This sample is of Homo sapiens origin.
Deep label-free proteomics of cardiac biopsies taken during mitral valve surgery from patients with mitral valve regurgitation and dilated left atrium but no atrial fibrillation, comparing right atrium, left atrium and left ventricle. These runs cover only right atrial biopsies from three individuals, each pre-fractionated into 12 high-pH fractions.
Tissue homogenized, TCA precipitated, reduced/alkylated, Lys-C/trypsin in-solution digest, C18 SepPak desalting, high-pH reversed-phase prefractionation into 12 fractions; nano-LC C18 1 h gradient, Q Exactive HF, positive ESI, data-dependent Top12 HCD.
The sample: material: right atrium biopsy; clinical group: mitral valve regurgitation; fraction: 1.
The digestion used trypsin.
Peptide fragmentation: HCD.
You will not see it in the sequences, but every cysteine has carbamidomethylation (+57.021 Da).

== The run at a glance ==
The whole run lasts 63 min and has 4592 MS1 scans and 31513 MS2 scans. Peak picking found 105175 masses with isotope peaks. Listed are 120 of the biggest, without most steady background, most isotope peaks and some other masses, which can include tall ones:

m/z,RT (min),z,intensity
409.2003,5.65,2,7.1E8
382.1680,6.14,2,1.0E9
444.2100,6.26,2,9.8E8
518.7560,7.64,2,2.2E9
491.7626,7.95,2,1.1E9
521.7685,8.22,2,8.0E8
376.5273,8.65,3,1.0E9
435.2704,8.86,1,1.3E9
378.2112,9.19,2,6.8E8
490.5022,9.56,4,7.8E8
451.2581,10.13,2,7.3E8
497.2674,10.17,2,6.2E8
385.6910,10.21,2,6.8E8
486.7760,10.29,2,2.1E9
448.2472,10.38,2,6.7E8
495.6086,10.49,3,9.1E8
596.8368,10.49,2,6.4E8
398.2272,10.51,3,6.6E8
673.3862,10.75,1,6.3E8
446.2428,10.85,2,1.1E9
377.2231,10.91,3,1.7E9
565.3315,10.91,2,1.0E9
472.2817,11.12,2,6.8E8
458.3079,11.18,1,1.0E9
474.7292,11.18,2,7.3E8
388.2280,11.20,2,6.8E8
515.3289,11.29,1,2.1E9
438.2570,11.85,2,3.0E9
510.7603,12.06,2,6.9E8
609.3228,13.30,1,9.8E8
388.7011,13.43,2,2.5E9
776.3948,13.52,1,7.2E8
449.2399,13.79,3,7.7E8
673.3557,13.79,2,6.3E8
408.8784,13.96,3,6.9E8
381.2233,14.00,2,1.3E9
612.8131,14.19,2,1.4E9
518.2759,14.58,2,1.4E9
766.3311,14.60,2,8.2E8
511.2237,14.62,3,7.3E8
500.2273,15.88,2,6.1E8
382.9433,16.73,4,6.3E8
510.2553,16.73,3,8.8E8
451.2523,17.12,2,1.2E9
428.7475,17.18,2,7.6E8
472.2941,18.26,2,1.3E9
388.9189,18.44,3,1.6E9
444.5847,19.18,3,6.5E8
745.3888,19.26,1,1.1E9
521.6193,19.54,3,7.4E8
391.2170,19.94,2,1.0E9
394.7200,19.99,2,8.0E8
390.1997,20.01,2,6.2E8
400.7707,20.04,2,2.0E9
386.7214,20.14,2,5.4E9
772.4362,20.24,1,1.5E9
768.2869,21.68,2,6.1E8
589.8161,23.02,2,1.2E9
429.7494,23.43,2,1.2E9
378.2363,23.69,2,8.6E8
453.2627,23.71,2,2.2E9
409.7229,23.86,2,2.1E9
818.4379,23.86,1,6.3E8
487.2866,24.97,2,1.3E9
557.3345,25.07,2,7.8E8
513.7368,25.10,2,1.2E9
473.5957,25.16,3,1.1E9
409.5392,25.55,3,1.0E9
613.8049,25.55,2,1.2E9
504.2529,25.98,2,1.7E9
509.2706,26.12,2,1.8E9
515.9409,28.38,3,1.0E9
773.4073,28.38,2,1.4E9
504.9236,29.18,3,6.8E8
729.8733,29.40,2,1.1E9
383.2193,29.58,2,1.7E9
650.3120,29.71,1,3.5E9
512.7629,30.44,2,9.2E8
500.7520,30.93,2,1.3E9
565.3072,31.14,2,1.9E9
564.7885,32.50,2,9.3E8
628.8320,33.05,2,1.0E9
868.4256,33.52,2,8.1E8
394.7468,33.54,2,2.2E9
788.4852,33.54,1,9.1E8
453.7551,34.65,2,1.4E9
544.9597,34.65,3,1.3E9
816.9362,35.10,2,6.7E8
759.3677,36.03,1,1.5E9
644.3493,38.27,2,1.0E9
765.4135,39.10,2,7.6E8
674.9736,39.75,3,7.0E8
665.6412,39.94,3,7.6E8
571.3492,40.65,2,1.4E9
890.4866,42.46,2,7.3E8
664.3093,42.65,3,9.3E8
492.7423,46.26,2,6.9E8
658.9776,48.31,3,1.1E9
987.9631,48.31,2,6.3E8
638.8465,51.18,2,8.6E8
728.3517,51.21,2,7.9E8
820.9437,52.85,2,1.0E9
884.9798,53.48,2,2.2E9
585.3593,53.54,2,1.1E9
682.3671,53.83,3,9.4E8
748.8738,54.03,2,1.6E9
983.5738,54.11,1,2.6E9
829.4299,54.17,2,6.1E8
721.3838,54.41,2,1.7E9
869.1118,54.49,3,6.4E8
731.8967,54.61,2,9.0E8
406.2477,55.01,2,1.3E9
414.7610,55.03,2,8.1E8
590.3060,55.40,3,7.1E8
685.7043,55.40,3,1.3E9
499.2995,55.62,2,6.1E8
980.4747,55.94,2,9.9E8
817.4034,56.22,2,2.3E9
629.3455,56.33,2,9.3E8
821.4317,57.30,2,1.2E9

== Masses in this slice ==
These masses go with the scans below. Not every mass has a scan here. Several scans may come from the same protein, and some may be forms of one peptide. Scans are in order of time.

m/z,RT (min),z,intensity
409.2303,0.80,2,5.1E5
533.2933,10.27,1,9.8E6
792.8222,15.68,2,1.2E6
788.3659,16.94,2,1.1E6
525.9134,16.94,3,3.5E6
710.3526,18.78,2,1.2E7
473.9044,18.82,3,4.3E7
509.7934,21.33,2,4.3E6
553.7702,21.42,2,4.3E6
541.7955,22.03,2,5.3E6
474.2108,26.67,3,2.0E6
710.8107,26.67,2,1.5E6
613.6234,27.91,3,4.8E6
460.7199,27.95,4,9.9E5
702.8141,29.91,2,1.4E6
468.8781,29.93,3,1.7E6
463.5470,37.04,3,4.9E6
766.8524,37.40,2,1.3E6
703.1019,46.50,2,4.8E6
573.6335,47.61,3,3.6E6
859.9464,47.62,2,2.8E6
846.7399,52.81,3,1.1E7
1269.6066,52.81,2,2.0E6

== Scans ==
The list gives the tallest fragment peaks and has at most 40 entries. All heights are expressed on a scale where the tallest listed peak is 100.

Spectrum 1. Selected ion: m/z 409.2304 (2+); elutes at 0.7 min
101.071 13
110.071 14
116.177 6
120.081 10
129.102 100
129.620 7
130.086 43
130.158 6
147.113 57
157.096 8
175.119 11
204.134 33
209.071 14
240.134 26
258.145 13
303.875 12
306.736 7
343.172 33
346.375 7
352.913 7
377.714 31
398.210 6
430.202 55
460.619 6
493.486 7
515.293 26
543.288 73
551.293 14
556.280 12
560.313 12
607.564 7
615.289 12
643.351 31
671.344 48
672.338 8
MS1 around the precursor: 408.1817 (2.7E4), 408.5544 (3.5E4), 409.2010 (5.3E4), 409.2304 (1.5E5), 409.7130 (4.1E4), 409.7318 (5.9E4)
Match: KEERAGK
Confidence in the match: possible, 50%
Next best: RADSLQK (unlikely, 25%)
Fragment annotation for the leading candidate:
101.071 13 ?
110.071 14 ?
116.177 6 ?
120.081 10 ?
129.102 100 y1-H2O
129.620 7 ?
130.086 43 y1-NH3
130.158 6 ?
147.113 57 y1
157.096 8 ?
175.119 11 ?
204.134 33 y2
209.071 14 ?
240.134 26 b2-H2O
258.145 13 b2
303.875 12 ?
306.736 7 ?
343.172 33 ?
346.375 7 ?
352.913 7 ?
377.714 31 ?
398.210 6 ?
430.202 55 ?
460.619 6 ?
493.486 7 ?
515.293 26 a4
543.288 73 b4
551.293 14 ?
556.280 12 ?
560.313 12 y5
607.564 7 ?
615.289 12 ?
643.351 31 a6
671.344 48 b6
672.338 8 ?

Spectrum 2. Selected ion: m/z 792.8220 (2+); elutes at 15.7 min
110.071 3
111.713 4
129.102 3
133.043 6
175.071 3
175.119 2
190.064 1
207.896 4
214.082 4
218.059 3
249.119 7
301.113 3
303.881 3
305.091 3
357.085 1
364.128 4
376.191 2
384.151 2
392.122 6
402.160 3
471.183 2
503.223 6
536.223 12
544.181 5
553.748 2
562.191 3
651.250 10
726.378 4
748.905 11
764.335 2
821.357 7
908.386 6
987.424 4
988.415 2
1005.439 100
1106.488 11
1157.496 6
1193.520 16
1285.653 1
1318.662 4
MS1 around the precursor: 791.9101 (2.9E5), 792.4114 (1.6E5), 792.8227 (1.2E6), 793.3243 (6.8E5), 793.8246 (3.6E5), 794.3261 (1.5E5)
Match: SSGCSTPSGIDCGSGR
Confidence in the match: confident, 99%
Fragment annotation:
110.071 3 ?
111.713 4 ?
129.102 3 ?
133.043 6 imm(C(cam))
175.071 3 b2
175.119 2 y1
190.064 1 GC-CO internal
207.896 4 ?
214.082 4 b3-H2O
218.059 3 GC internal
249.119 7 ?
301.113 3 ?
303.881 3 ?
305.091 3 SGC internal
357.085 1 ?
364.128 4 a4
376.191 2 y4
384.151 2 ?
392.122 6 b4
402.160 3 ?
471.183 2 ?
503.223 6 y10(2+)
536.223 12 y5
544.181 5 ?
553.748 2 y11(2+)
562.191 3 b6-H2O
651.250 10 y6
726.378 4 ?
748.905 11 ?
764.335 2 y7
821.357 7 y8
908.386 6 y9
987.424 4 y10-H2O
988.415 2 y10-NH3
1005.439 100 y10
1106.488 11 y11
1157.496 6 ?
1193.520 16 y12
1285.653 1 ?
1318.662 4 ?

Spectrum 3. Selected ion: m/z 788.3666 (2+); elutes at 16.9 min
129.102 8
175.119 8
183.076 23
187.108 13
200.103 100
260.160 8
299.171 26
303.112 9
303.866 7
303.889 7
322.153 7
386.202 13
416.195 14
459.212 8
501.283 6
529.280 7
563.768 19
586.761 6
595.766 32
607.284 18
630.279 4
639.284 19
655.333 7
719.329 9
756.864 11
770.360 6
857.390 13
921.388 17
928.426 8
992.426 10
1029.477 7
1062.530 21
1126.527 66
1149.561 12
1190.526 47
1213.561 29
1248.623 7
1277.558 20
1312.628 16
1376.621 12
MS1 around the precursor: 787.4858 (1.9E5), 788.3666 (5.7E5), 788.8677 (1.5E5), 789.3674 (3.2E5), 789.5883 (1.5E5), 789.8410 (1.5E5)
Match: AQVSPTASDM(+15.99)LHM(+15.99)R
Confidence in the match: confident, 99%
Fragment annotation:
129.102 8 ?
175.119 8 y1
183.076 23 b2-NH3
187.108 13 VS internal
200.103 100 b2
260.160 8 ?
299.171 26 b3
303.112 9 ?
303.866 7 ?
303.889 7 ?
322.153 7 y2
386.202 13 b4
416.195 14 ?
459.212 8 y3
501.283 6 ?
529.280 7 ?
563.768 19 y10-CH4SO(2+)
586.761 6 y10-H2O(2+)
595.766 32 y10(2+)
607.284 18 y11-CH4SO(2+)
630.279 4 y11-H2O(2+)
639.284 19 y11(2+)
655.333 7 b7
719.329 9 y5
756.864 11 ?
770.360 6 y6-CH4SO
857.390 13 b9
921.388 17 y7
928.426 8 y8-CH4SO
992.426 10 y8
1029.477 7 y9-CH4SO
1062.530 21 ?
1126.527 66 y10-CH4SO
1149.561 12 ?
1190.526 47 y10
1213.561 29 y11-CH4SO
1248.623 7 ?
1277.558 20 y11
1312.628 16 y12-CH4SO
1376.621 12 y12

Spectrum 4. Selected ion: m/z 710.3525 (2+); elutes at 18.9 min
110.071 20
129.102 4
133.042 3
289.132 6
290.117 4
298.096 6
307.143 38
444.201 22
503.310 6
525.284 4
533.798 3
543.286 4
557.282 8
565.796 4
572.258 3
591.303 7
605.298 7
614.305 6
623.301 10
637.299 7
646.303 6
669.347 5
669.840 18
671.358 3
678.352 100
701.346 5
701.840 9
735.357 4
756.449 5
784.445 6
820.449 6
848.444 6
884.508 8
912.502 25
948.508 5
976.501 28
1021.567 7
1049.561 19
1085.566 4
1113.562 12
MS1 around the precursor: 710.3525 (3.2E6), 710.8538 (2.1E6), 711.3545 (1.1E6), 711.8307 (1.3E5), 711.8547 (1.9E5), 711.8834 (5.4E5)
Match: RLGM(+15.99)FNIQHCK
Confidence in the match: confident, 99%
Fragment annotation:
110.071 20 imm(H)
129.102 4 y1-H2O
133.042 3 imm(C(cam))
289.132 6 y2-H2O
290.117 4 y2-NH3
298.096 6 ?
307.143 38 y2
444.201 22 y3
503.310 6 ?
525.284 4 ?
533.798 3 ?
543.286 4 ?
557.282 8 b9(2+)
565.796 4 ?
572.258 3 y4
591.303 7 ?
605.298 7 ?
614.305 6 ?
623.301 10 ?
637.299 7 b10(2+)
646.303 6 ?
669.347 5 ?
669.840 18 ?
671.358 3 b6-CH4SO
678.352 100 precursor-CH4SO(2+)
701.346 5 precursor-H2O(2+)
701.840 9 precursor-NH3(2+)
735.357 4 b6
756.449 5 ?
784.445 6 b7-CH4SO
820.449 6 a7
848.444 6 b7
884.508 8 ?
912.502 25 b8-CH4SO
948.508 5 a8
976.501 28 b8
1021.567 7 ?
1049.561 19 b9-CH4SO
1085.566 4 a9
1113.562 12 b9

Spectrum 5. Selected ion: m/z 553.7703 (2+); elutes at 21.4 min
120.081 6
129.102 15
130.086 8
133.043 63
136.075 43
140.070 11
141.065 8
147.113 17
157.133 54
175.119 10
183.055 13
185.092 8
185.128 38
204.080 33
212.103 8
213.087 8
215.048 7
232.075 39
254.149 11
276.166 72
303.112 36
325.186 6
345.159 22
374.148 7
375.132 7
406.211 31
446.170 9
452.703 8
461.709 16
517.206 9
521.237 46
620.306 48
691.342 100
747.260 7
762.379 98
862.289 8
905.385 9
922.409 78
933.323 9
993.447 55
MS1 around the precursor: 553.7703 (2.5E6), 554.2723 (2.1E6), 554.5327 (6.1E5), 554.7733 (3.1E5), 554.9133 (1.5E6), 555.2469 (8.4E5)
Match: IACAAVDCVK
Confidence in the match: confident, 99%
Fragment annotation:
120.081 6 ?
129.102 15 y1-H2O
130.086 8 y1-NH3
133.043 63 imm(C(cam))
136.075 43 ?
140.070 11 ?
141.065 8 ?
147.113 17 y1
157.133 54 a2
175.119 10 ?
183.055 13 ?
185.092 8 ?
185.128 38 b2
204.080 33 AC-CO internal
212.103 8 ?
213.087 8 ?
215.048 7 ?
232.075 39 AC internal
254.149 11 ?
276.166 72 ?
303.112 36 ACA internal
325.186 6 ?
345.159 22 b3
374.148 7 ACAA internal
375.132 7 VDC internal
406.211 31 y3
446.170 9 AVDC internal
452.703 8 y8-H2O(2+)
461.709 16 y8(2+)
517.206 9 ?
521.237 46 y4
620.306 48 y5
691.342 100 y6
747.260 7 ?
762.379 98 y7
862.289 8 ?
905.385 9 y8-NH3
922.409 78 y8
933.323 9 ?
993.447 55 y9

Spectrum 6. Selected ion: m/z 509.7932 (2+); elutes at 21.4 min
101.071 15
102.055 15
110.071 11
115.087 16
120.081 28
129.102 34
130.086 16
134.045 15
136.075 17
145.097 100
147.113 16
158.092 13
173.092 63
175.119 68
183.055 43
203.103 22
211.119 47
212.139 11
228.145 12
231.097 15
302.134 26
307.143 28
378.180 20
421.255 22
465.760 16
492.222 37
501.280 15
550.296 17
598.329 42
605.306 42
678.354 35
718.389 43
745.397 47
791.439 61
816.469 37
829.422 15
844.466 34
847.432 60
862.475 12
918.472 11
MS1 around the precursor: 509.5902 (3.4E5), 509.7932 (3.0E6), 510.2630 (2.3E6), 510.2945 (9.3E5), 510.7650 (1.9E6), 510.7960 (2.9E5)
Match: ARIQEFVR
Confidence in the match: confident, 99%
Fragment annotation:
101.071 15 imm(Q)
102.055 15 imm(E)
110.071 11 ?
115.087 16 ?
120.081 28 imm(F)
129.102 34 ?
130.086 16 ?
134.045 15 ?
136.075 17 ?
145.097 100 ?
147.113 16 ?
158.092 13 y1-NH3
173.092 63 ?
175.119 68 y1
183.055 43 ?
203.103 22 ?
211.119 47 b2-NH3
212.139 11 ?
228.145 12 b2
231.097 15 ?
302.134 26 ?
307.143 28 ?
378.180 20 ?
421.255 22 y3
465.760 16 y7-NH3(2+)
492.222 37 ?
501.280 15 precursor-NH3(2+)
550.296 17 y4
598.329 42 b5
605.306 42 ?
678.354 35 y5
718.389 43 ?
745.397 47 b6
791.439 61 y6
816.469 37 a7
829.422 15 ?
844.466 34 b7
847.432 60 ?
862.475 12 ?
918.472 11 ?

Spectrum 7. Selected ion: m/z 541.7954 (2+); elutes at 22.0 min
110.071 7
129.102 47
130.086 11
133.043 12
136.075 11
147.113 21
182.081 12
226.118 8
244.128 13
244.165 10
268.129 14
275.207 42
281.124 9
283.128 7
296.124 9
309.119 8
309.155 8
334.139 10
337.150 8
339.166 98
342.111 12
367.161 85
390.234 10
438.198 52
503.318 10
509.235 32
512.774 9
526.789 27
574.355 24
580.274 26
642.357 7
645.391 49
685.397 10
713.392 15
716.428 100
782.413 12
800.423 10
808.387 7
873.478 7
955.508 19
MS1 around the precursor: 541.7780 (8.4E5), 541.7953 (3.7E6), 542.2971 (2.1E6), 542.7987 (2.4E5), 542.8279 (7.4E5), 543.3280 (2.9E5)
Match: EIEHALKDK
Confidence in the match: confident, 98%
Fragment annotation:
110.071 7 imm(H)
129.102 47 y1-H2O
130.086 11 y1-NH3
133.043 12 ?
136.075 11 ?
147.113 21 y1
182.081 12 ?
226.118 8 ?
244.128 13 y2-H2O
244.165 10 ?
268.129 14 ?
275.207 42 ?
281.124 9 ?
283.128 7 ?
296.124 9 ?
309.119 8 ?
309.155 8 ?
334.139 10 ?
337.150 8 ?
339.166 98 ?
342.111 12 ?
367.161 85 ?
390.234 10 y3
438.198 52 ?
503.318 10 y4
509.235 32 b4
512.774 9 ?
526.789 27 ?
574.355 24 y5
580.274 26 b5
642.357 7 ?
645.391 49 ?
685.397 10 ?
713.392 15 ?
716.428 100 ?
782.413 12 ?
800.423 10 ?
808.387 7 ?
873.478 7 ?
955.508 19 ?

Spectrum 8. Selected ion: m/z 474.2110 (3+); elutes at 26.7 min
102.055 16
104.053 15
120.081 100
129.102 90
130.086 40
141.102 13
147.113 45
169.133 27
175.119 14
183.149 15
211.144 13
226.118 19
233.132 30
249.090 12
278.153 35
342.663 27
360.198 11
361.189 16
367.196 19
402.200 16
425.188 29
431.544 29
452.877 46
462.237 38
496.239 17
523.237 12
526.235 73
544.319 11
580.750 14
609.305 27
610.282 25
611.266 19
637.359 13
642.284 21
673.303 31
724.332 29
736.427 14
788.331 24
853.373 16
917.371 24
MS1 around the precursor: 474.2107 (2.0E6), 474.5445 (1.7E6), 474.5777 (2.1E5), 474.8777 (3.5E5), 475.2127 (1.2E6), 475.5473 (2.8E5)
Match: M(+15.99)LDKEDFTM(+15.99)MK
Confidence in the match: probable, 90%
Next best: M(+15.99)LDKEDFTMM(+15.99)K (unlikely, 10%)
Fragment annotation for the leading candidate:
102.055 16 imm(E)
104.053 15 imm(M)
120.081 100 imm(F)
129.102 90 y1-H2O
130.086 40 y1-NH3
141.102 13 ?
147.113 45 y1
169.133 27 ?
175.119 14 ?
183.149 15 ?
211.144 13 ?
226.118 19 ?
233.132 30 a2
249.090 12 TM(+15.99) internal
278.153 35 y2
342.663 27 ?
360.198 11 ?
361.189 16 y3-CH4SO
367.196 19 ?
402.200 16 ?
425.188 29 y3
431.544 29 ?
452.877 46 precursor-CH4SO(3+)
462.237 38 y4-CH4SO
496.239 17 ?
523.237 12 y8(2+)
526.235 73 y4
544.319 11 ?
580.750 14 y9(2+)
609.305 27 y5-CH4SO
610.282 25 ?
611.266 19 ?
637.359 13 ?
642.284 21 ?
673.303 31 y5
724.332 29 y6-CH4SO
736.427 14 ?
788.331 24 y6
853.373 16 y7-CH4SO
917.371 24 y7

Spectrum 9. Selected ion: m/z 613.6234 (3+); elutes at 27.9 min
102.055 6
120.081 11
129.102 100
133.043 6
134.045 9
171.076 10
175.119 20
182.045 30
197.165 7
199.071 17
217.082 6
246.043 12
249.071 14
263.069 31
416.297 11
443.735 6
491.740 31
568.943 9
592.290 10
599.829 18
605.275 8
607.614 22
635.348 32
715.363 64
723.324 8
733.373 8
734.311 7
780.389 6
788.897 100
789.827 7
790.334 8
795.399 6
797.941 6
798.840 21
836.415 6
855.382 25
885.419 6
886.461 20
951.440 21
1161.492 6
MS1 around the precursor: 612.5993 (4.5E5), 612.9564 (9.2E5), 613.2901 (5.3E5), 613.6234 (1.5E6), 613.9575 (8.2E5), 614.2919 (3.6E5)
Match: DM(+15.99)FCAGRVPEEDLKR
Confidence in the match: confident, 99%
Fragment annotation:
102.055 6 imm(E)
120.081 11 imm(F)
129.102 100 ?
133.043 6 imm(C(cam))
134.045 9 ?
171.076 10 ?
175.119 20 y1
182.045 30 ?
197.165 7 ?
199.071 17 b2-CH4SO
217.082 6 ?
246.043 12 ?
249.071 14 ?
263.069 31 b2
416.297 11 y3
443.735 6 y7(2+)
491.740 31 ?
568.943 9 ?
592.290 10 precursor-CH4SO(3+)
599.829 18 y10(2+)
605.275 8 ?
607.614 22 precursor-H2O(3+)
635.348 32 y11(2+)
715.363 64 y12(2+)
723.324 8 ?
733.373 8 ?
734.311 7 ?
780.389 6 y13-NH3(2+)
788.897 100 y13(2+)
789.827 7 ?
790.334 8 ?
795.399 6 ?
797.941 6 ?
798.840 21 ?
836.415 6 ?
855.382 25 ?
885.419 6 ?
886.461 20 y7
951.440 21 ?
1161.492 6 ?

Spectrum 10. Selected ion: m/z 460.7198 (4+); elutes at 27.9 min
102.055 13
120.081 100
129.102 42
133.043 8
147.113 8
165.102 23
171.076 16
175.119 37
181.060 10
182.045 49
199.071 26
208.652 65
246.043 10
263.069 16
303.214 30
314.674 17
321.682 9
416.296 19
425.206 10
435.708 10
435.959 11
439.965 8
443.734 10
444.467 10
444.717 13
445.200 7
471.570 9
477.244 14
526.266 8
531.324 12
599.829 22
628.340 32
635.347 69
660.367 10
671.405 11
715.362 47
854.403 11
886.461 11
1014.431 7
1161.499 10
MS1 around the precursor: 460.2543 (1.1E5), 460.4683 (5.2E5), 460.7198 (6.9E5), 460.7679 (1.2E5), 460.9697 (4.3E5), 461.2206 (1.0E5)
Match: DM(+15.99)FCAGRVPEEDLKR selected as M+1
Confidence in the match: confident, 99%
Fragment annotation:
102.055 13 imm(E)
120.081 100 imm(F)
129.102 42 ?
133.043 8 imm(C(cam))
147.113 8 ?
165.102 23 ?
171.076 16 ?
175.119 37 y1
181.060 10 ?
182.045 49 ?
199.071 26 b2-CH4SO
208.652 65 y3(2+)
246.043 10 ?
263.069 16 b2
303.214 30 y2
314.674 17 ?
321.682 9 y5-H2O(2+)
416.296 19 y3
425.206 10 ?
435.708 10 ?
435.959 11 ?
439.965 8 ?
443.734 10 y7(2+)
444.467 10 precursor-CH4SO(4+)
444.717 13 precursor-CH4SO(4+) isotope
445.200 7 CAGR internal
471.570 9 ?
477.244 14 y12(3+)
526.266 8 y13(3+)
531.324 12 y4
599.829 22 y10(2+)
628.340 32 ?
635.347 69 y11(2+)
660.367 10 y5
671.405 11 ?
715.362 47 y12(2+)
854.403 11 ?
886.461 11 y7
1014.431 7 ?
1161.499 10 ?

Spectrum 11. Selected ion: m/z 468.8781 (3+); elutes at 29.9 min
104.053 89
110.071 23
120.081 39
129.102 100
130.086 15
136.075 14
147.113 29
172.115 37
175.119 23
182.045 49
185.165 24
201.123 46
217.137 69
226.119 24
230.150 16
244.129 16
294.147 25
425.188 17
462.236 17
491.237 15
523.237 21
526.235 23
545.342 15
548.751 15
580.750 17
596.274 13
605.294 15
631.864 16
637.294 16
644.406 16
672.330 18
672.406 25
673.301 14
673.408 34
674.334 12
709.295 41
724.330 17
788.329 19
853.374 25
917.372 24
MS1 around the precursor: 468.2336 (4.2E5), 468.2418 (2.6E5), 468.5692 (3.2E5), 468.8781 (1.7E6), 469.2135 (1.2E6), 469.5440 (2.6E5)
Compared with scan 8, the neutral mass is about 16.00 Da lighter. The peaks in common include that scan's y1, y3, y4, y5, y6, y7, y8(2+) and y9(2+).
Match: MLDKEDFTMM(+15.99)K
Confidence in the match: probable, 95%
Fragment annotation:
104.053 89 imm(M)
110.071 23 ?
120.081 39 imm(F)
129.102 100 y1-H2O
130.086 15 y1-NH3
136.075 14 ?
147.113 29 y1
172.115 37 ?
175.119 23 ?
182.045 49 ?
185.165 24 ?
201.123 46 ?
217.137 69 a2
226.119 24 ?
230.150 16 y2-CH4SO
244.129 16 ?
294.147 25 y2
425.188 17 y3
462.236 17 y4-CH4SO
491.237 15 y8-CH4SO(2+)
523.237 21 y8(2+)
526.235 23 y4
545.342 15 ?
548.751 15 y9-CH4SO(2+)
580.750 17 y9(2+)
596.274 13 ?
605.294 15 y10-CH4SO(2+)
631.864 16 ?
637.294 16 y10(2+)
644.406 16 ?
672.330 18 ?
672.406 25 ?
673.301 14 y5
673.408 34 ?
674.334 12 ?
709.295 41 ?
724.330 17 y6-CH4SO
788.329 19 y6
853.374 25 y7-CH4SO
917.372 24 y7

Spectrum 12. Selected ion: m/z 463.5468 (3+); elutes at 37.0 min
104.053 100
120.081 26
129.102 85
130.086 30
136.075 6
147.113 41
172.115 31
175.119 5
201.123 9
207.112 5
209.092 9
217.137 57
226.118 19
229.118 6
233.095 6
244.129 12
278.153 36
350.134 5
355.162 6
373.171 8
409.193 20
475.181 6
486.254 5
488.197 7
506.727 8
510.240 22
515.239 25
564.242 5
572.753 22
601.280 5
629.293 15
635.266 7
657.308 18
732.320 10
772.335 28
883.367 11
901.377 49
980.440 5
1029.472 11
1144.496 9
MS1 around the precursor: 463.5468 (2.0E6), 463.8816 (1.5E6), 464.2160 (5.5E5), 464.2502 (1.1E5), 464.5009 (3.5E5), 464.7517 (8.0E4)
Against scan 11, this peptide measures about 15.99 Da lighter. Recurring here: scan 11's y1. Shifted by that mass: that scan's y2 to 278.153, y3 to 409.193, y4 to 510.240, y5 to 657.308, y6 to 772.335.
Match: MLDKEDFTMMK
Confidence in the match: confident, 99%
Fragment annotation:
104.053 100 imm(M)
120.081 26 imm(F)
129.102 85 y1-H2O
130.086 30 y1-NH3
136.075 6 ?
147.113 41 y1
172.115 31 ?
175.119 5 ?
201.123 9 LD-CO internal
207.112 5 ?
209.092 9 ?
217.137 57 a2
226.118 19 ?
229.118 6 LD internal
233.095 6 TM internal
244.129 12 DK internal
278.153 36 y2
350.134 5 ?
355.162 6 DKE-H2O internal
373.171 8 DKE internal
409.193 20 y3
475.181 6 ?
486.254 5 LDKE internal
488.197 7 DKED internal
506.727 8 y8-NH3(2+)
510.240 22 y4
515.239 25 y8(2+)
564.242 5 y9-NH3(2+)
572.753 22 y9(2+)
601.280 5 ?
629.293 15 y10(2+)
635.266 7 ?
657.308 18 y5
732.320 10 b6
772.335 28 y6
883.367 11 y7-H2O
901.377 49 y7
980.440 5 b8
1029.472 11 y8
1144.496 9 y9

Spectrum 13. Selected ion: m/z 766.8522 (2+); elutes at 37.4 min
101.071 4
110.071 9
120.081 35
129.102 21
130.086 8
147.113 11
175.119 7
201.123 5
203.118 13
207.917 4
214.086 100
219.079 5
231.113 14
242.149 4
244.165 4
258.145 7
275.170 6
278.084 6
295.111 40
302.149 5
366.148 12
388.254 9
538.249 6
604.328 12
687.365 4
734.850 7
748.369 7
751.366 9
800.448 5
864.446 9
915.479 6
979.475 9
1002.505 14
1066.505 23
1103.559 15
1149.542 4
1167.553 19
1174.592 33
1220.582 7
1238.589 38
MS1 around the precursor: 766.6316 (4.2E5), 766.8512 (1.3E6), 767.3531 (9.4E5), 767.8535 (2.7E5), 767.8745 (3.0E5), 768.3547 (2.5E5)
Match: FM(+15.99)ATSDLM(+15.99)SELQK
Confidence in the match: confident, 99%
Fragment annotation:
101.071 4 imm(Q)
110.071 9 ?
120.081 35 imm(F)
129.102 21 y1-H2O
130.086 8 y1-NH3
147.113 11 y1
175.119 7 ?
201.123 5 ?
203.118 13 ?
207.917 4 ?
214.086 100 ?
219.079 5 M(+15.99)A internal
231.113 14 b2-CH4SO
242.149 4 LQ internal
244.165 4 ?
258.145 7 y2-NH3
275.170 6 y2
278.084 6 ?
295.111 40 b2
302.149 5 b3-CH4SO
366.148 12 b3
388.254 9 y3
538.249 6 ?
604.328 12 y5
687.365 4 y6-CH4SO
734.850 7 precursor-CH4SO(2+)
748.369 7 ?
751.366 9 y6
800.448 5 y7-CH4SO
864.446 9 y7
915.479 6 y8-CH4SO
979.475 9 y8
1002.505 14 y9-CH4SO
1066.505 23 y9
1103.559 15 y10-CH4SO
1149.542 4 y10-H2O
1167.553 19 y10
1174.592 33 y11-CH4SO
1220.582 7 y11-H2O
1238.589 38 y11

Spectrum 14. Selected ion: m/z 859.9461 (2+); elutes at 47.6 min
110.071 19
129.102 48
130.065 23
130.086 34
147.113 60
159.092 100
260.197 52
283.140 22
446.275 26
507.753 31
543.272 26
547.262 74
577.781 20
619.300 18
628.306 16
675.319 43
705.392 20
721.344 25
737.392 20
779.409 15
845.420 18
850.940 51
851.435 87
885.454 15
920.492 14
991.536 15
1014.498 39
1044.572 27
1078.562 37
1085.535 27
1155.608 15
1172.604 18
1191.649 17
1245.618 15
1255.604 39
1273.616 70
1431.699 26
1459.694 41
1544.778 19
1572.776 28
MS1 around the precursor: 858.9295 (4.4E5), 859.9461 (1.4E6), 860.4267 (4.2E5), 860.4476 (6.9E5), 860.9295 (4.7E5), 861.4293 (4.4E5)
Match: QRFDQPLEASTWLK
Confidence in the match: confident, 98%
Fragment annotation:
110.071 19 ?
129.102 48 y1-H2O
130.065 23 ?
130.086 34 y1-NH3
147.113 60 y1
159.092 100 imm(W)
260.197 52 y2
283.140 22 ?
446.275 26 y3
507.753 31 b8(2+)
543.272 26 b9(2+)
547.262 74 b4
577.781 20 b10-H2O(2+)
619.300 18 ?
628.306 16 b11-H2O(2+)
675.319 43 b5
705.392 20 y6
721.344 25 b12-H2O(2+)
737.392 20 ?
779.409 15 ?
845.420 18 ?
850.940 51 precursor-H2O(2+)
851.435 87 precursor-NH3(2+)
885.454 15 b7
920.492 14 ?
991.536 15 ?
1014.498 39 b8
1044.572 27 y9
1078.562 37 ?
1085.535 27 b9
1155.608 15 y10-NH3
1172.604 18 ?
1191.649 17 ?
1245.618 15 a11
1255.604 39 b11-H2O
1273.616 70 b11
1431.699 26 a12
1459.694 41 b12
1544.778 19 a13
1572.776 28 b13

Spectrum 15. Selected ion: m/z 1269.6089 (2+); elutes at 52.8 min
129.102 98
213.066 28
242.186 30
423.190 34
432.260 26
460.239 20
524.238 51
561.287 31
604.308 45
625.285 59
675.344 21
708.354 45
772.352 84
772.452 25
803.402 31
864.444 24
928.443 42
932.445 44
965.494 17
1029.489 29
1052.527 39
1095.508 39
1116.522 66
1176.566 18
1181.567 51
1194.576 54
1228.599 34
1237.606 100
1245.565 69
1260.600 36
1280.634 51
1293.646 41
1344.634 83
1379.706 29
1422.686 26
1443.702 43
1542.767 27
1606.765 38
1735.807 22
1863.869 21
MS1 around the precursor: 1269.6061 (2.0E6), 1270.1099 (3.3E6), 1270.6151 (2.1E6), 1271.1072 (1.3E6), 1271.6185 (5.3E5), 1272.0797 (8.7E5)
Match: IKW(+3.99)GDAGAEYVVESTGVFTTM(+15.99)EK
Confidence in the match: probable, 90%
Fragment annotation:
129.102 98 y1-H2O
213.066 28 ?
242.186 30 b2
423.190 34 y3
432.260 26 b3
460.239 20 y4-CH4SO
524.238 51 y4
561.287 31 y5-CH4SO
604.308 45 b5
625.285 59 y5
675.344 21 b6
708.354 45 y6-CH4SO
772.352 84 y6
772.452 25 ?
803.402 31 b8
864.444 24 y8-CH4SO
928.443 42 y8
932.445 44 b9
965.494 17 y9-CH4SO
1029.489 29 y9
1052.527 39 y10-CH4SO
1095.508 39 b10
1116.522 66 y10
1176.566 18 b11-H2O
1181.567 51 y11-CH4SO
1194.576 54 b11
1228.599 34 ?
1237.606 100 precursor-CH4SO(2+)
1245.565 69 y11
1260.600 36 precursor-H2O(2+)
1280.634 51 y12-CH4SO
1293.646 41 b12
1344.634 83 y12
1379.706 29 y13-CH4SO
1422.686 26 b13
1443.702 43 y13
1542.767 27 y14-CH4SO
1606.765 38 y14
1735.807 22 y15
1863.869 21 y17

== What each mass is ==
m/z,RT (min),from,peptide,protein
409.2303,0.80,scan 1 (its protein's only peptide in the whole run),KEERAGK (only a guess),"RPGR, if the peptide is right (rests on one peptide)"
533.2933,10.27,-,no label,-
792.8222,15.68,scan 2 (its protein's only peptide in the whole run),SSGCSTPSGIDCGSGR,PDLIM3 (rests on one peptide)
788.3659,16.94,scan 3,AQVSPTASDM(+15.99)LHM(+15.99)R,PI16
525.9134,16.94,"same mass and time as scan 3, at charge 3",AQVSPTASDM(+15.99)LHM(+15.99)R,PI16
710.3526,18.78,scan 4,RLGM(+15.99)FNIQHCK,SERPINA1
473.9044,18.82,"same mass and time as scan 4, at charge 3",RLGM(+15.99)FNIQHCK,SERPINA1
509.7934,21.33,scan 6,ARIQEFVR,GYS1
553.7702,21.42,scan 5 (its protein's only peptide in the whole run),IACAAVDCVK,PDIA5 (rests on one peptide)
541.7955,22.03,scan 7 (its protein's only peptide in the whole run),EIEHALKDK,CDC6 (rests on one peptide)
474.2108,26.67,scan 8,M(+15.99)LDKEDFTM(+15.99)MK (site uncertain),GYS1
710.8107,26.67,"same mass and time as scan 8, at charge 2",M(+15.99)LDKEDFTM(+15.99)MK (site uncertain),GYS1
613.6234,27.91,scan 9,DM(+15.99)FCAGRVPEEDLKR,CCT7
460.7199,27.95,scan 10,DM(+15.99)FCAGRVPEEDLKR selected as M+1,CCT7
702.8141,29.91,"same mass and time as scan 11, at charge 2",MLDKEDFTMM(+15.99)K,GYS1
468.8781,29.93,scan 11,MLDKEDFTMM(+15.99)K,GYS1
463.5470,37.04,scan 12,MLDKEDFTMMK,GYS1
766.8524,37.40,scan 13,FM(+15.99)ATSDLM(+15.99)SELQK,CAND2
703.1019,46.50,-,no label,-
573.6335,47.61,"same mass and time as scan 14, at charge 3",QRFDQPLEASTWLK,DAP3
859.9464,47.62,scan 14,QRFDQPLEASTWLK,DAP3
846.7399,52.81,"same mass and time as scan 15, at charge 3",IKW(+3.99)GDAGAEYVVESTGVFTTM(+15.99)EK,GAPDH
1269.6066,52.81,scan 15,IKW(+3.99)GDAGAEYVVESTGVFTTM(+15.99)EK,GAPDH

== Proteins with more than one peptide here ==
- Scans 6, 8, 11 and 12: 2 peptides of Glycogen [starch] synthase, muscle (GYS1, P13807). These scans cover residues 302-309 and 419-429 of its 737 residues.